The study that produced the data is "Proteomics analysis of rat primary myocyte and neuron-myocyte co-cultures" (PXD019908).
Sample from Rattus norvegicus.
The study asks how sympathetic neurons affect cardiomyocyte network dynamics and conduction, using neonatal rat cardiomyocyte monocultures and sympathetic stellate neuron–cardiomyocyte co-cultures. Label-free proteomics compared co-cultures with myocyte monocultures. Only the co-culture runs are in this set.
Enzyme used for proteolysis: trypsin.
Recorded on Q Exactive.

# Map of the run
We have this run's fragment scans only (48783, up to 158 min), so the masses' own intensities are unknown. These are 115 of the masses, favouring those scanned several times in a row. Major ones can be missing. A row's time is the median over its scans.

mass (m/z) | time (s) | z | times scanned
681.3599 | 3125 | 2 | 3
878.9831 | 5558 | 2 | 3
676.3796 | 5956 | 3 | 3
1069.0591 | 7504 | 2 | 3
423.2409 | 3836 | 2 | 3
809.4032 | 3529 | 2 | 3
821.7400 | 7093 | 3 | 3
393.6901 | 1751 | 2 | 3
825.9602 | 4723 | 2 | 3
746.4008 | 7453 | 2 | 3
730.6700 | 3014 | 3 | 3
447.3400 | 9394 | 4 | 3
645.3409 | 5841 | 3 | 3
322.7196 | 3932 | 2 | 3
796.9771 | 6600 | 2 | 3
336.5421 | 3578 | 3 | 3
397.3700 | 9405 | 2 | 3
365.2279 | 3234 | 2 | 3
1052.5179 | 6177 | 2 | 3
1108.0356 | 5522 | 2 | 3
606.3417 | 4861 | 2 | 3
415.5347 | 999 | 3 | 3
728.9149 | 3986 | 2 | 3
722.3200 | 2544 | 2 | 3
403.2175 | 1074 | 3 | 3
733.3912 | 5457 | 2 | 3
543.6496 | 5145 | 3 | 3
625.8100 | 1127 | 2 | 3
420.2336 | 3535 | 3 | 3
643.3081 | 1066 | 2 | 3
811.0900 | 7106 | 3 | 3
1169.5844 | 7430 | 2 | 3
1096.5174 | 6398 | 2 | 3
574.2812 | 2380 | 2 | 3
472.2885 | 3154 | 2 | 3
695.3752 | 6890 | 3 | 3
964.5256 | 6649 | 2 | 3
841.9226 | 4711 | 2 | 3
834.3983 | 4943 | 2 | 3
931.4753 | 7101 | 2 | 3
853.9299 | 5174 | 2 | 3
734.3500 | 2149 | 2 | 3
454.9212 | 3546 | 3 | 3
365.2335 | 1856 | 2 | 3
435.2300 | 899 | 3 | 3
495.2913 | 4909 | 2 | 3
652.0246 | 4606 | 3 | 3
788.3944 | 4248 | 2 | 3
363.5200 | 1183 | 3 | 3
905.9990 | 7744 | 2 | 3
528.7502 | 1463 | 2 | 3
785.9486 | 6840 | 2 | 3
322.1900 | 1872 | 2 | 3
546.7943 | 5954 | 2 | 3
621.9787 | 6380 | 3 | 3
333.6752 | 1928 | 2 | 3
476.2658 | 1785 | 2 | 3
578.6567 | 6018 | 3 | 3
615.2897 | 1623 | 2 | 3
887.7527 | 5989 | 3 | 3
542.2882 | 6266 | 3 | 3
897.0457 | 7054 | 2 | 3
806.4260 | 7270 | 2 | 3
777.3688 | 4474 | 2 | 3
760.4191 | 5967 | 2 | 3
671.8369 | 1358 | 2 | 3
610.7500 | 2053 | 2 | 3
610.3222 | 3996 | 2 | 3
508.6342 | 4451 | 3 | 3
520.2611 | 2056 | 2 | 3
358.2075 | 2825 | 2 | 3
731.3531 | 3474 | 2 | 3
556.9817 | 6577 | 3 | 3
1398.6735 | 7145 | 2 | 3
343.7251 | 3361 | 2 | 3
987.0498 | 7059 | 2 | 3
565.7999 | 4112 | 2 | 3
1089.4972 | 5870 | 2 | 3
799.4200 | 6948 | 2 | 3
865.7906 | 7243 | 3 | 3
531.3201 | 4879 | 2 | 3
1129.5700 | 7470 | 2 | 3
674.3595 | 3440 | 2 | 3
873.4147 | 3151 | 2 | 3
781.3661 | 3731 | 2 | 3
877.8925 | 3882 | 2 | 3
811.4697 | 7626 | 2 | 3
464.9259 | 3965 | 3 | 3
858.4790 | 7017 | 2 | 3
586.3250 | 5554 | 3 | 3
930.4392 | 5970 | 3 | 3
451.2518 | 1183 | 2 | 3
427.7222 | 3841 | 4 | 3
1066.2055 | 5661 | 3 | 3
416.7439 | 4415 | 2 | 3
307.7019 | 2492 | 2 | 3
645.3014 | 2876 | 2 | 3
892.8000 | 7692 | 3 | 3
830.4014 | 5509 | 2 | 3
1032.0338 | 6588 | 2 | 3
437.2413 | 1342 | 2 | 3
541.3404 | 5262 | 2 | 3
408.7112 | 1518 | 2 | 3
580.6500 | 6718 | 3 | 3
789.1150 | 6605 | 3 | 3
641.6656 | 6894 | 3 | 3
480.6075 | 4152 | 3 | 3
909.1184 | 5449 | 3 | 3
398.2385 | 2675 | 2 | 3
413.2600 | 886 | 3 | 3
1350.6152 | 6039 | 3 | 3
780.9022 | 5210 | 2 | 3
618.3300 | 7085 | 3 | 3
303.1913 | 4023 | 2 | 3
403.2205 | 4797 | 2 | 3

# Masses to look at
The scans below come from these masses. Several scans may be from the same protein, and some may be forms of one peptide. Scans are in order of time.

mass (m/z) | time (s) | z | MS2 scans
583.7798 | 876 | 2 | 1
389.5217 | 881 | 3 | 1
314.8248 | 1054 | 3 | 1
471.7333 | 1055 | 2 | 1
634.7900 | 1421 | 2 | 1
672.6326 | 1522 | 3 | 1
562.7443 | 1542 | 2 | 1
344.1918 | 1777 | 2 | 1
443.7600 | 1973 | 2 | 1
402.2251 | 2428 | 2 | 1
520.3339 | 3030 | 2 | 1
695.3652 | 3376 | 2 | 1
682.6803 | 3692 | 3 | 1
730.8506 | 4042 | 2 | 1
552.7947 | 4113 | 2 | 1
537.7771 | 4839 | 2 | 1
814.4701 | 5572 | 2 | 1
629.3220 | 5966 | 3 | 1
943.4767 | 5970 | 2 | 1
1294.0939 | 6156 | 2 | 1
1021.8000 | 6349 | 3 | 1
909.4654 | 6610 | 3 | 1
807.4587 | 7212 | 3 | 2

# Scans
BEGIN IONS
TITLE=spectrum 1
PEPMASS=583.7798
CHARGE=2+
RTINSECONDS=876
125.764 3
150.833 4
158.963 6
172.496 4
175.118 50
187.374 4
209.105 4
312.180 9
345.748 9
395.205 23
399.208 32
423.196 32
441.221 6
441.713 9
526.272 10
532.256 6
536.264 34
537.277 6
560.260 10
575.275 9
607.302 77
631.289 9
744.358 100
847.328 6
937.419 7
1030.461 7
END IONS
Sequence: DGLHHAHSHR (0.99)
Source protein: Histidine-rich calcium binding protein (Hrc, Q80W59)
Fragment matches:
  175.12 y_1
  312.18 y_2
  395.21 a_4
  399.21 y_3
  423.20 b_4
  441.22 y_7++
  526.27 y_9++
  536.26 y_4
  560.26 b_5
  575.28 precursor-NH3++
  607.30 y_5
  631.29 b_6
  744.36 y_6

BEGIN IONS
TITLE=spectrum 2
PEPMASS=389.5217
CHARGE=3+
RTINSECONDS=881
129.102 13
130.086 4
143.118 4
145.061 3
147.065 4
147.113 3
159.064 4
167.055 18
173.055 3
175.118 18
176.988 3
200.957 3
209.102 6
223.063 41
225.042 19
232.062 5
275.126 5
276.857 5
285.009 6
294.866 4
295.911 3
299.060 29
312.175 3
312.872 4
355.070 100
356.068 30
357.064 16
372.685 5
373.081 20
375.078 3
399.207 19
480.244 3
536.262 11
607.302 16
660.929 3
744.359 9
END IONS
Same neutral mass as scan 1, in a different charge state and at about the same time. The peaks in common include that scan's y_1, y_2, y_3, y_4, y_5 and y_6.
Sequence: DGLHHAHSHR (0.99)
Source protein: Histidine-rich calcium binding protein (Hrc, Q80W59)
Fragment matches:
  145.06 a_2
  173.06 b_2
  175.12 y_1
  312.18 y_2
  372.69 y_6++
  399.21 y_3
  536.26 y_4
  607.30 y_5
  744.36 y_6

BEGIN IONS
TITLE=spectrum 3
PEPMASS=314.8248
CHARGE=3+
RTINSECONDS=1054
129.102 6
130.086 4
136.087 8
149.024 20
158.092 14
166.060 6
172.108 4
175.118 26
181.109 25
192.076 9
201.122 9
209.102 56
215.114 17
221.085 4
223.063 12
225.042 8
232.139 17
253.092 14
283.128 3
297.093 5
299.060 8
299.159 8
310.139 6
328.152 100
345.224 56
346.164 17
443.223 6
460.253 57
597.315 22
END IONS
Sequence: HAHHDLGR (0.99)
Source protein: Histidine-rich calcium binding protein (Hrc, Q80W59)
Fragment matches:
  158.09 y_1-NH3
  175.12 y_1
  181.11 a_2
  209.10 b_2
  215.11 y_2-NH3
  232.14 y_2
  253.09 internal HD
  299.16 y_5++
  328.15 b_3-H2O
  345.22 y_3
  346.16 b_3
  443.22 y_4-NH3
  460.25 y_4
  597.32 y_5

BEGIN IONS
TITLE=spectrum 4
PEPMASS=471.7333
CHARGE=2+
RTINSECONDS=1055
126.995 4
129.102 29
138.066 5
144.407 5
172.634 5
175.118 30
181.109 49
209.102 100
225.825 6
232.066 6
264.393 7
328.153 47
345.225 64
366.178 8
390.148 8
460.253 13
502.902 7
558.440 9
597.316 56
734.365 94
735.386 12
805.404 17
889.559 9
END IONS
Same neutral mass as scan 3, in a different charge state and at about the same time. Recurring here: scan 3's b_2, y_1, y_3, y_4 and y_5.
Sequence: HAHHDLGR (0.99)
Source protein: Histidine-rich calcium binding protein (Hrc, Q80W59)
Fragment matches:
  175.12 y_1
  181.11 a_2
  209.10 b_2
  328.15 b_3-H2O
  345.23 y_3
  366.18 internal HDL
  390.15 internal HHD
  460.25 y_4
  597.32 y_5
  734.37 y_6
  805.40 y_7

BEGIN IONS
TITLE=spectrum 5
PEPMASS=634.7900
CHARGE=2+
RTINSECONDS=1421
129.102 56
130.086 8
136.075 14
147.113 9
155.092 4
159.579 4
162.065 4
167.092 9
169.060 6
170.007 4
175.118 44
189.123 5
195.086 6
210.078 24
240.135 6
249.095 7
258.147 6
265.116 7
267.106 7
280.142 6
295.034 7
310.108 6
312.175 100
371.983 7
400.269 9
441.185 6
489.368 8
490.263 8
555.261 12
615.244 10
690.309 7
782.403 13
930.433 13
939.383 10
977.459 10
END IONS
Sequence: EYGHQVQDHR (0.98)
Source protein: Histidine-rich calcium binding protein (Hrc, Q80W59)
Fragment matches:
  136.08 Imm-Y
  167.09 internal GH-CO
  175.12 y_1
  195.09 internal GH
  265.12 a_2
  312.18 y_2
  555.26 y_4
  615.24 b_5
  782.40 y_6
  939.38 b_8-H2O

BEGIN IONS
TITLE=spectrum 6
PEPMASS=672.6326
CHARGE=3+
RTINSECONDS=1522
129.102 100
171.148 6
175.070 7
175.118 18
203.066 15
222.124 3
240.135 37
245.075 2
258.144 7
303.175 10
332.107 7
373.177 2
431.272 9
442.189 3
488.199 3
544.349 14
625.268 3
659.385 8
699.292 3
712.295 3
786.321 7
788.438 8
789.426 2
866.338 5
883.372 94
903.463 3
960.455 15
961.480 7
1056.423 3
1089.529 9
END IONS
Sequence: KEDDHSSQEGDEDLKQR (0.99)
Source protein: Histidine-rich calcium binding protein (Hrc, Q80W59)
Fragment matches:
  175.12 y_1
  240.14 b_2-H2O
  258.14 b_2
  303.18 y_2
  373.18 b_3
  431.27 y_3
  488.20 b_4
  544.35 y_4
  625.27 b_5
  659.39 y_5
  712.30 b_6
  788.44 y_6
  903.46 y_7
  1056.42 b_9
  1089.53 y_9

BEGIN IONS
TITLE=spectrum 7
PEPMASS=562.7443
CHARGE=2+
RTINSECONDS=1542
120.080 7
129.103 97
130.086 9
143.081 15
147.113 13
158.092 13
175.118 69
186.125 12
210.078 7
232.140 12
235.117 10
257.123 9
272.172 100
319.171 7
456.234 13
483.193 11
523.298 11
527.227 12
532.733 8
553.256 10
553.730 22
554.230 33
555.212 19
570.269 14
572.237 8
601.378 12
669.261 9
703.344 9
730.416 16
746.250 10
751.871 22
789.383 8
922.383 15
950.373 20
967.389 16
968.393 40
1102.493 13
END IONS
Sequence: AANFENHSGR + a sodium ion in place of a proton (+21.982 Da) (site open) (0.90)
Source protein: Vinculin (Vcl, P85972)
Fragment matches:
  120.08 Imm-F
  143.08 b_2
  158.09 y_1-NH3
  175.12 y_1
  232.14 y_2
  257.12 b_3
  319.17 y_3
  456.23 y_4
  483.19 y_8-NH3++
  527.23 y_9++
  553.26 y_5-NH3
  553.73 precursor-H2O++
  554.23 precursor-NH3++
  555.21 b_5
  570.27 y_5
  669.26 b_6
  950.37 b_9

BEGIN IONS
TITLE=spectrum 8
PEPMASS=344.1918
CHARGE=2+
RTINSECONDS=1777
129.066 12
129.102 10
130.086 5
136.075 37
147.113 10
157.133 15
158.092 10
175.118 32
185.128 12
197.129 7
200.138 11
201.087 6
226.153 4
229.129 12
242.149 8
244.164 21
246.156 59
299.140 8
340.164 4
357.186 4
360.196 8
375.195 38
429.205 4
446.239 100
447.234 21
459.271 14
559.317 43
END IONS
Sequence: GALAEAR (0.98)
Source protein: Vinculin (Vcl, P85972)
Fragment matches:
  129.07 b_2
  157.13 internal AL-CO
  158.09 y_1-NH3
  175.12 y_1
  185.13 internal AL
  201.09 internal AE
  229.13 y_2-NH3
  242.15 b_3
  246.16 y_2
  357.19 y_3-H2O
  375.20 y_3
  429.21 y_4-NH3
  446.24 y_4
  559.32 y_5

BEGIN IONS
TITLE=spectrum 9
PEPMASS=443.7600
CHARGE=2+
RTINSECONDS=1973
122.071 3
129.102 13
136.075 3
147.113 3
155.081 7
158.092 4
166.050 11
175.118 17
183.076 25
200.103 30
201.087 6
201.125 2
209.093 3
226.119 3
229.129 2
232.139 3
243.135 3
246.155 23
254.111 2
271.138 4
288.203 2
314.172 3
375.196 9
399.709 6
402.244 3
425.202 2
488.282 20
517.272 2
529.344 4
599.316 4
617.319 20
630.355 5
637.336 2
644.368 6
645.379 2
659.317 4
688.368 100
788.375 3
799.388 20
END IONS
Sequence: KQIDNLR (0.90)
Source protein: Trafficking protein particle complex subunit 6B (Trappc6b, D3ZES2)
Fragment matches:
  158.09 y_1-NH3
  175.12 y_1
  243.14 b_4++
  288.20 y_2
  402.24 y_3
  517.27 y_4
  599.32 b_5
  630.36 y_5

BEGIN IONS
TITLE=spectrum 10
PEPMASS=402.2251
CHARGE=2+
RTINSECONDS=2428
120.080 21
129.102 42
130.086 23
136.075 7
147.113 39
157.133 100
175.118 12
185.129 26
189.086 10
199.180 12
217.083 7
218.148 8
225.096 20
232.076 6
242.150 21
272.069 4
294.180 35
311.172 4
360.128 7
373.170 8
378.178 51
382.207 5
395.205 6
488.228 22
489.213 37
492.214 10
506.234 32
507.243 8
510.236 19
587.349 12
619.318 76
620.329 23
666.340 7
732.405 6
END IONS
Sequence: ALIQC[Carbamidomethyl]AK (0.99)
Source protein: Vinculin (Vcl, P85972)
Fragment matches:
  129.10 y_1-H2O
  130.09 y_1-NH3
  147.11 y_1
  157.13 a_2
  185.13 b_2
  218.15 y_2
  232.08 internal C[Carbamidomethyl]A
  242.15 internal IQ
  360.13 internal QC[Carbamidomethyl]A
  378.18 y_3
  488.23 y_4-H2O
  489.21 y_4-NH3
  506.23 y_4
  619.32 y_5
  732.41 y_6

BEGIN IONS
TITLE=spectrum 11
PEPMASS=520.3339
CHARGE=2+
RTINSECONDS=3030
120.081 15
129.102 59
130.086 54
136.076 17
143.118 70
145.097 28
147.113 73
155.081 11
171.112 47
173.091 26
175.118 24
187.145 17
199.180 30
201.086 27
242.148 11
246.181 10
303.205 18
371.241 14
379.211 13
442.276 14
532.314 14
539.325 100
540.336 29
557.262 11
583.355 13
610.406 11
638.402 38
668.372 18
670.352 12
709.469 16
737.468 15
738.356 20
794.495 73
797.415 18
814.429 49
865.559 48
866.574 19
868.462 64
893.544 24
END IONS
Sequence: TLRPAVVGVK (0.99)
Source protein: Voltage-dependent calcium channel subunit alpha-2/delta-2 (Cacna2d2, Q8CFG6)
Fragment matches:
  129.10 y_1-H2O
  130.09 y_1-NH3
  147.11 y_1
  187.15 a_2
  246.18 y_2
  303.21 y_3
  371.24 b_3
  539.33 b_5
  610.41 a_6
  638.40 b_6
  709.47 a_7
  737.47 b_7
  794.50 b_8
  865.56 a_9
  893.54 b_9

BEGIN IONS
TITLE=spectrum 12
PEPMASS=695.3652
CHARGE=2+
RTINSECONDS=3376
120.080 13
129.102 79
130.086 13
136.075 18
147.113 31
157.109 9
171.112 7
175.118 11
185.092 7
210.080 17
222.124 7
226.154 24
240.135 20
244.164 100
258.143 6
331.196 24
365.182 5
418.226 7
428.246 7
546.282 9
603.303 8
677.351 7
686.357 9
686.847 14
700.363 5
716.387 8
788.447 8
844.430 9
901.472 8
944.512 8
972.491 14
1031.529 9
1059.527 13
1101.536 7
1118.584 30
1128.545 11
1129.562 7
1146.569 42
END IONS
Sequence: RPWYIQGASSPK (0.99)
Source protein: Voltage-dependent calcium channel subunit alpha-2/delta-2 (Cacna2d2, Q8CFG6)
Fragment matches:
  129.10 y_1-H2O
  130.09 y_1-NH3
  136.08 Imm-Y
  147.11 y_1
  185.09 internal SP
  226.15 y_2-H2O
  244.16 y_2
  331.20 y_3
  418.23 y_4
  546.28 y_6
  603.30 b_4
  686.36 precursor-H2O++
  686.85 precursor-NH3++
  716.39 b_5
  844.43 b_6
  901.47 b_7
  944.51 a_8
  972.49 b_8
  1059.53 b_9
  1118.58 y_10-H2O
  1128.55 b_10-H2O
  1129.56 b_10-NH3
  1146.57 b_10

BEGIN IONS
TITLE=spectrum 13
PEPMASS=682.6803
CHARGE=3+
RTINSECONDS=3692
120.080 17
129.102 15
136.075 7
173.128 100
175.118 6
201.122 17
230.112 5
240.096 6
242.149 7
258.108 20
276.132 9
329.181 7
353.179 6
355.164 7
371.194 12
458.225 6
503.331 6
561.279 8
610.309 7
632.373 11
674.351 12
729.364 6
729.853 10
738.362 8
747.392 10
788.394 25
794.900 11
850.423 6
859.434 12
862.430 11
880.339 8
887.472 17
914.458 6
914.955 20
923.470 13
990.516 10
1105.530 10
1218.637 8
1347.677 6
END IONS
Sequence: SIQEIQELDKDDESLRK (0.99)
Source protein: Rho GDP-dissociation inhibitor 1 (Arhgdia, Q5XI73)
Fragment matches:
  129.10 y_1-H2O
  173.13 a_2
  201.12 b_2
  230.11 internal QE-CO
  240.10 internal QE-H2O
  242.15 internal IQ
  258.11 internal QE
  329.18 b_3
  371.19 internal IQE
  458.23 b_4
  503.33 y_4
  632.37 y_5
  674.35 y_11++
  729.36 y_12-H2O++
  729.85 y_12-NH3++
  738.36 y_12++
  747.39 y_6
  794.90 y_13++
  850.42 y_14-H2O++
  859.43 y_14++
  862.43 y_7
  914.46 y_15-H2O++
  914.96 y_15-NH3++
  923.47 y_15++
  990.52 y_8
  1105.53 y_9
  1218.64 y_10
  1347.68 y_11

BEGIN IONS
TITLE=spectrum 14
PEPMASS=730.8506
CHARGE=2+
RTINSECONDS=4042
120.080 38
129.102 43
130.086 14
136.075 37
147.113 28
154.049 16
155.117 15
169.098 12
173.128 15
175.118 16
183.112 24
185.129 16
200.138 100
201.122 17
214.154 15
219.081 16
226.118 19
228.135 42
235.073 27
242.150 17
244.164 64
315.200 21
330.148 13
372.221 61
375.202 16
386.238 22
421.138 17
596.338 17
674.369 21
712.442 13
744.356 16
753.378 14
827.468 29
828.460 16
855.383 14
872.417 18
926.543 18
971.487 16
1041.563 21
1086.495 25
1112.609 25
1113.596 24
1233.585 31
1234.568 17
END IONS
Sequence: NLFDVQENEPQK (0.99)
Source protein: Voltage-dependent calcium channel subunit alpha-2/delta-2 (Cacna2d2, Q8CFG6)
Fragment matches:
  120.08 Imm-F
  129.10 y_1-H2O
  130.09 y_1-NH3
  147.11 y_1
  200.14 a_2
  228.14 b_2
  372.22 y_3
  375.20 b_3
  744.36 y_6
  855.38 y_7-NH3
  872.42 y_7
  971.49 y_8
  1086.50 y_9
  1233.59 y_10

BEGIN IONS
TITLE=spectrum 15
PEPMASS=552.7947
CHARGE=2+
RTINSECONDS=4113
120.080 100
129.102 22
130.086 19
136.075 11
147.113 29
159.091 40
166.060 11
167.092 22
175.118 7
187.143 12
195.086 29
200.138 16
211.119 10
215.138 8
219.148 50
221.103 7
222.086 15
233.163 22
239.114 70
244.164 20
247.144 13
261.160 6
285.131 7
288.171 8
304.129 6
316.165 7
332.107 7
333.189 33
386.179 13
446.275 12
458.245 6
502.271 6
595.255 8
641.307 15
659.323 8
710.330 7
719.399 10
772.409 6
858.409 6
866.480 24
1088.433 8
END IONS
Sequence: THFSSVLWK (0.99)
Source protein: Dehydrogenase/reductase SDR family member 4 (Dhrs4, Q8VID1)
Fragment matches:
  120.08 Imm-F
  129.10 y_1-H2O
  130.09 y_1-NH3
  147.11 y_1
  159.09 Imm-W
  211.12 a_2
  221.10 b_2-H2O
  239.11 b_2
  316.17 y_2-NH3
  333.19 y_2
  386.18 b_3
  446.28 y_3
  502.27 y_8++
  641.31 b_6-H2O
  659.32 b_6
  719.40 y_6
  772.41 b_7
  866.48 y_7

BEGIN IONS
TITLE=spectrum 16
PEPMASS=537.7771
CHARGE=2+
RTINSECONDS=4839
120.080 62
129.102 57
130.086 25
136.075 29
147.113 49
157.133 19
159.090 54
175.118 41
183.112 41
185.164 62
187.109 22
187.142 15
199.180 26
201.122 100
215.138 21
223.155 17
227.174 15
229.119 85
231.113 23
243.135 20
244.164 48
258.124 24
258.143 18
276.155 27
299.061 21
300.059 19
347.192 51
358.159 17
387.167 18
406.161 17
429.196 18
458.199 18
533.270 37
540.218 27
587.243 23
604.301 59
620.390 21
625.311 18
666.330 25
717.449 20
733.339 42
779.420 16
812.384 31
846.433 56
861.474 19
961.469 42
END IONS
Sequence: LDLEAWAEK (0.99)
Source protein: Voltage-dependent calcium channel subunit alpha-2/delta-2 (Cacna2d2, Q8CFG6)
Fragment matches:
  129.10 y_1-H2O
  130.09 y_1-NH3
  147.11 y_1
  159.09 Imm-W
  201.12 a_2
  215.14 internal LE-CO
  229.12 b_2
  243.14 internal LE
  258.12 internal AW
  258.14 y_2-H2O
  276.16 y_2
  347.19 y_3
  358.16 internal DLE
  387.17 internal EAW
  429.20 internal DLEA
  533.27 y_4
  604.30 y_5
  733.34 y_6
  846.43 y_7
  961.47 y_8

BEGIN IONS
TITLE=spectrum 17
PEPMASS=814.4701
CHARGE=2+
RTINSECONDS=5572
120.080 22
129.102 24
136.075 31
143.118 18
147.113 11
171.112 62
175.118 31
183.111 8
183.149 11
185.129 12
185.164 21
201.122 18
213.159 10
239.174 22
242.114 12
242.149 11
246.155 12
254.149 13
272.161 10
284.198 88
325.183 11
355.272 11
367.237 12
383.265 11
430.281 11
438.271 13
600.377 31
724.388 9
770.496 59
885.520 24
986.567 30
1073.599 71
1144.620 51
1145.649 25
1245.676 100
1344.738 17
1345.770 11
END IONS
Sequence: VALVTASTDGIGLAIAR (0.99)
Source protein: Dehydrogenase/reductase SDR family member 4 (Dhrs4, Q8VID1)
Fragment matches:
  143.12 a_2
  171.11 b_2
  175.12 y_1
  183.11 internal VT-H2O
  185.13 internal AL
  185.16 internal LV-CO
  201.12 internal VT
  213.16 internal LV
  242.15 internal GLA
  246.16 y_2
  254.15 internal VTA-H2O
  272.16 internal VTA
  284.20 b_3
  355.27 a_4
  383.27 b_4
  430.28 y_4
  600.38 y_6
  770.50 y_8
  885.52 y_9
  986.57 y_10
  1073.60 y_11
  1144.62 y_12
  1245.68 y_13
  1344.74 y_14

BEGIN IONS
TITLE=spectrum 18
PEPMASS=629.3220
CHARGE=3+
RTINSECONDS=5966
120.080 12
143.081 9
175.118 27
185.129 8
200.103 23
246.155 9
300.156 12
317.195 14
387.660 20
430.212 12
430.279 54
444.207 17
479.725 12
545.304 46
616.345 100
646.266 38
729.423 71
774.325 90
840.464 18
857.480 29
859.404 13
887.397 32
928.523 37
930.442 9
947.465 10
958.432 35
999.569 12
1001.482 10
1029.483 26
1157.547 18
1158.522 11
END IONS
Sequence: C[Carbamidomethyl]DRVDQLAAQLADLAAR (0.99)
Source protein: Vinculin (Vcl, P85972)
Fragment matches:
  143.08 internal AA
  175.12 y_1
  185.13 internal LA
  200.10 internal AQ
  246.16 y_2
  300.16 y_6-NH3++
  317.20 y_3
  387.66 b_6++
  430.28 y_4
  444.21 b_7++
  479.73 b_8++
  545.30 y_5
  616.35 y_6
  646.27 b_5
  729.42 y_7
  774.33 b_6
  840.46 y_8-NH3
  857.48 y_8
  887.40 b_7
  928.52 y_9
  930.44 a_8
  958.43 b_8
  999.57 y_10
  1001.48 a_9
  1029.48 b_9
  1157.55 b_10

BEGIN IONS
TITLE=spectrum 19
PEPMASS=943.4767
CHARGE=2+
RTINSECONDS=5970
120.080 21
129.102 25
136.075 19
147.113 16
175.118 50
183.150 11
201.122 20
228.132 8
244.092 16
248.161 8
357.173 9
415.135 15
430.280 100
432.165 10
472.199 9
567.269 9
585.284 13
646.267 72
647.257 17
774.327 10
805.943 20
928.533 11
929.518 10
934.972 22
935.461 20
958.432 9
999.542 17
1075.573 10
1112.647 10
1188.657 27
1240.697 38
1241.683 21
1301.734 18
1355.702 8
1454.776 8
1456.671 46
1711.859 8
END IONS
Same neutral mass as scan 18, at another charge and at about the same time. The peaks in common include scan 18's b_5, b_6, b_8, y_1, y_4 and y_9.
Sequence: C[Carbamidomethyl]DRVDQLAAQLADLAAR (0.99)
Source protein: Vinculin (Vcl, P85972)
Fragment matches:
  175.12 y_1
  244.09 internal DQ
  357.17 internal DQL
  415.14 b_3-NH3
  430.28 y_4
  432.17 b_3
  646.27 b_5
  774.33 b_6
  805.94 y_15++
  928.53 y_9
  934.97 precursor-NH3++
  958.43 b_8
  999.54 y_10
  1112.65 y_11
  1240.70 y_12
  1355.70 y_13
  1454.78 y_14
  1456.67 b_13
  1711.86 b_16

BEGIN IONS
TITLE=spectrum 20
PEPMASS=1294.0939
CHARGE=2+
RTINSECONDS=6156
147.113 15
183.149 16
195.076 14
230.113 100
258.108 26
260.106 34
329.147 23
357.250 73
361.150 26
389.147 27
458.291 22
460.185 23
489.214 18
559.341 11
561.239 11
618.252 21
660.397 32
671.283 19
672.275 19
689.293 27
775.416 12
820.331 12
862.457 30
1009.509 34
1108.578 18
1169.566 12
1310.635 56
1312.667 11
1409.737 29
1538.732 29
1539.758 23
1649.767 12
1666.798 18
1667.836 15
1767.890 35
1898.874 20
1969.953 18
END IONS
Sequence: TQMQEAMTQEVSDVFSDTTTPIK (0.99)
Source protein: Vinculin (Vcl, P85972)
Fragment matches:
  147.11 y_1
  230.11 b_2
  258.11 internal QE
  260.11 internal QM
  357.25 y_3
  361.15 b_3
  389.15 internal MQE
  458.29 y_4
  460.19 internal MQEA
  489.21 b_4
  559.34 y_5
  618.25 b_5
  660.40 y_6
  671.28 b_6-H2O
  672.28 b_6-NH3
  689.29 b_6
  775.42 y_7
  820.33 b_7
  862.46 y_8
  1009.51 y_9
  1108.58 y_10
  1310.64 y_12
  1409.74 y_13
  1538.73 y_14
  1649.77 y_15-NH3
  1666.80 y_15
  1767.89 y_16
  1898.87 y_17
  1969.95 y_18

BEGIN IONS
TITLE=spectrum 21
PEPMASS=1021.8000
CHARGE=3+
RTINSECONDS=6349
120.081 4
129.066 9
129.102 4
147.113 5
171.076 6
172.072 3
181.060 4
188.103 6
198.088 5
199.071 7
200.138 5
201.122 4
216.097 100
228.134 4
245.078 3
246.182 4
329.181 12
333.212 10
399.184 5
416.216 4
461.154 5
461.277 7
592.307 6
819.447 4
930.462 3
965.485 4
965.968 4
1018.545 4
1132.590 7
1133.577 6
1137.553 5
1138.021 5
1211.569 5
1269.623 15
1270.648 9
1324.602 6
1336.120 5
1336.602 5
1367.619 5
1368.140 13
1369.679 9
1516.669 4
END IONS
Sequence: TNISDEESEQATEM[Oxidation]LVHNAQNLMQSVK as its M+1 isotope (0.80); else none of these (0.20)
Source protein: Vinculin (Vcl, P85972), if the peptide is right
Fragment matches:
  129.10 y_1-H2O
  147.11 y_1
  188.10 a_2
  198.09 b_2-H2O
  199.07 b_2-NH3
  200.14 internal NI-CO
  201.12 internal IS
  216.10 b_2
  228.13 internal NI
  245.08 internal DE
  246.18 y_2
  329.18 b_3
  333.21 y_3
  399.18 b_4-NH3
  416.22 b_4
  461.15 internal SDEE
  461.28 y_4
  592.31 y_5
  819.45 y_7
  930.46 y_8-NH3
  965.49 y_17++
  1018.55 y_9
  1132.59 y_10
  1137.55 y_20++
  1269.62 y_11
  1367.62 y_24++

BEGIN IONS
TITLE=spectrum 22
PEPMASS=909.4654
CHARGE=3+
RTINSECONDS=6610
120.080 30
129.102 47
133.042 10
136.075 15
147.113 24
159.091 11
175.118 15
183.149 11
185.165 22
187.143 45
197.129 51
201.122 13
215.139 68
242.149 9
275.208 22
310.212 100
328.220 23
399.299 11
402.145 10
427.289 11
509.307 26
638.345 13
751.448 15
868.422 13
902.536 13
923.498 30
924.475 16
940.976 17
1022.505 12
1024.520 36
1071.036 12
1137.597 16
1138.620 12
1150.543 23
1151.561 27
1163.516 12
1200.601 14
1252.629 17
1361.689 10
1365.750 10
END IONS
Sequence: LTLVC[Carbamidomethyl]STAPGPLELDLTGDLESFKK with a sodium ion in place of a proton (+21.982 Da); the site is not settled (0.90)
Source protein: Rho GDP-dissociation inhibitor 1 (Arhgdia, Q5XI73)
Fragment matches:
  120.08 Imm-F
  129.10 y_1-H2O
  133.04 Imm-C(cam)
  147.11 y_1
  187.14 a_2
  197.13 b_2-H2O
  215.14 b_2
  275.21 y_2
  310.21 b_3-H2O
  328.22 b_3
  427.29 b_4
  509.31 y_4
  638.35 y_5
  751.45 y_6
  923.50 y_8
  940.98 y_17++
  1024.52 y_9
  1137.60 y_10
  1150.54 y_21++
  1252.63 y_11
  1361.69 b_13
  1365.75 y_12

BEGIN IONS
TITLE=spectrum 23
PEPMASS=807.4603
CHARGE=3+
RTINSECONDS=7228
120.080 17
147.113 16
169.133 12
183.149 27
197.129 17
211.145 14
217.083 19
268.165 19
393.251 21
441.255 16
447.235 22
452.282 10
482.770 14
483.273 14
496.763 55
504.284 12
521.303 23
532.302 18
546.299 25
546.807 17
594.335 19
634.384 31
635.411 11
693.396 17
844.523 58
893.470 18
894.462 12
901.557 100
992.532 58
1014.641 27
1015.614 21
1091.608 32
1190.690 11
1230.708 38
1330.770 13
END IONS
Sequence: VPFIHVGNQVVSELGPIIQFVK (0.99)
Source protein: Metaxin-2 (Mtx2, F7FAZ7)
Fragment matches:
  120.08 Imm-F
  147.11 y_1
  169.13 a_2
  183.15 internal PI-CO
  197.13 b_2
  211.15 internal PI
  217.08 internal SE
  268.17 internal LGP
  393.25 y_3
  496.76 b_9++
  504.28 y_4-NH3
  521.30 y_4
  546.30 b_10++
  594.34 b_5
  634.38 y_5
  693.40 b_6
  844.52 y_7
  901.56 y_8
  992.53 b_9
  1014.64 y_9
  1091.61 b_10
  1190.69 b_11
  1230.71 y_11

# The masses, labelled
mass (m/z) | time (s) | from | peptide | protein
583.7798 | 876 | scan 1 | DGLHHAHSHR | Hrc
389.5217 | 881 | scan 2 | DGLHHAHSHR | Hrc
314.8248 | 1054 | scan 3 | HAHHDLGR | Hrc
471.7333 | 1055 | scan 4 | HAHHDLGR | Hrc
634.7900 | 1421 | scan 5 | EYGHQVQDHR | Hrc
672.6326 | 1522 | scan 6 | KEDDHSSQEGDEDLKQR | Hrc
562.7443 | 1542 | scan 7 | AANFENHSGR, carrying a sodium ion in place of a proton (+21.982 Da) at an undetermined site | Vcl
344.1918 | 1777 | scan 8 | GALAEAR | Vcl
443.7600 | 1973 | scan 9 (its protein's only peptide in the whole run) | KQIDNLR | Trappc6b (rests on one peptide)
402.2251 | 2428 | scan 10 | ALIQC[Carbamidomethyl]AK | Vcl
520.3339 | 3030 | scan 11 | TLRPAVVGVK | Cacna2d2
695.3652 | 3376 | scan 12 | RPWYIQGASSPK | Cacna2d2
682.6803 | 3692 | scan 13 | SIQEIQELDKDDESLRK | Arhgdia
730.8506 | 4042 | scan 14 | NLFDVQENEPQK | Cacna2d2
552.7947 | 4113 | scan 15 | THFSSVLWK | Dhrs4
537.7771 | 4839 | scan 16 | LDLEAWAEK | Cacna2d2
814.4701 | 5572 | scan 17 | VALVTASTDGIGLAIAR | Dhrs4
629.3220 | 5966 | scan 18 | C[Carbamidomethyl]DRVDQLAAQLADLAAR | Vcl
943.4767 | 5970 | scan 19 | C[Carbamidomethyl]DRVDQLAAQLADLAAR | Vcl
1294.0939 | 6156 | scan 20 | TQMQEAMTQEVSDVFSDTTTPIK | Vcl
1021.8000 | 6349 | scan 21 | TNISDEESEQATEM[Oxidation]LVHNAQNLMQSVK as its M+1 isotope (uncertain) | Vcl, if the peptide is right
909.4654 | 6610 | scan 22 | LTLVC[Carbamidomethyl]STAPGPLELDLTGDLESFKK with a sodium ion in place of a proton (+21.982 Da) (unlocalised) | Arhgdia
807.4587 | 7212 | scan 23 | VPFIHVGNQVVSELGPIIQFVK | Mtx2

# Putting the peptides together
- Scans 1, 2, 3, 4, 5 and 6: 4 peptides of Histidine-rich calcium binding protein (Hrc, Q80W59). These scans cover residues 85-94, 203-212, 436-443 and 544-560 of its 755 residues.
- Scans 7, 8, 10, 18, 19 and 20: 5 peptides of Vinculin (Vcl, P85972). These scans cover residues 410-416, 545-561, 585-607, 630-639 and 946-952 of its 1066 residues. Scan 21 may belong here too.
- Scans 11, 12, 14 and 16: 4 peptides of Voltage-dependent calcium channel subunit alpha-2/delta-2 (Cacna2d2, Q8CFG6). These scans cover residues 106-117, 282-293 and 839-857 of its 1157 residues.
- Scans 13 and 22: 2 peptides of Rho GDP-dissociation inhibitor 1 (Arhgdia, Q5XI73). These scans cover residues 34-50 and 75-99 of its 204 residues.
- Scans 15 and 17: 2 peptides of Dehydrogenase/reductase SDR family member 4 (Dhrs4, Q8VID1). These scans cover residues 35-51 and 218-226 of its 279 residues.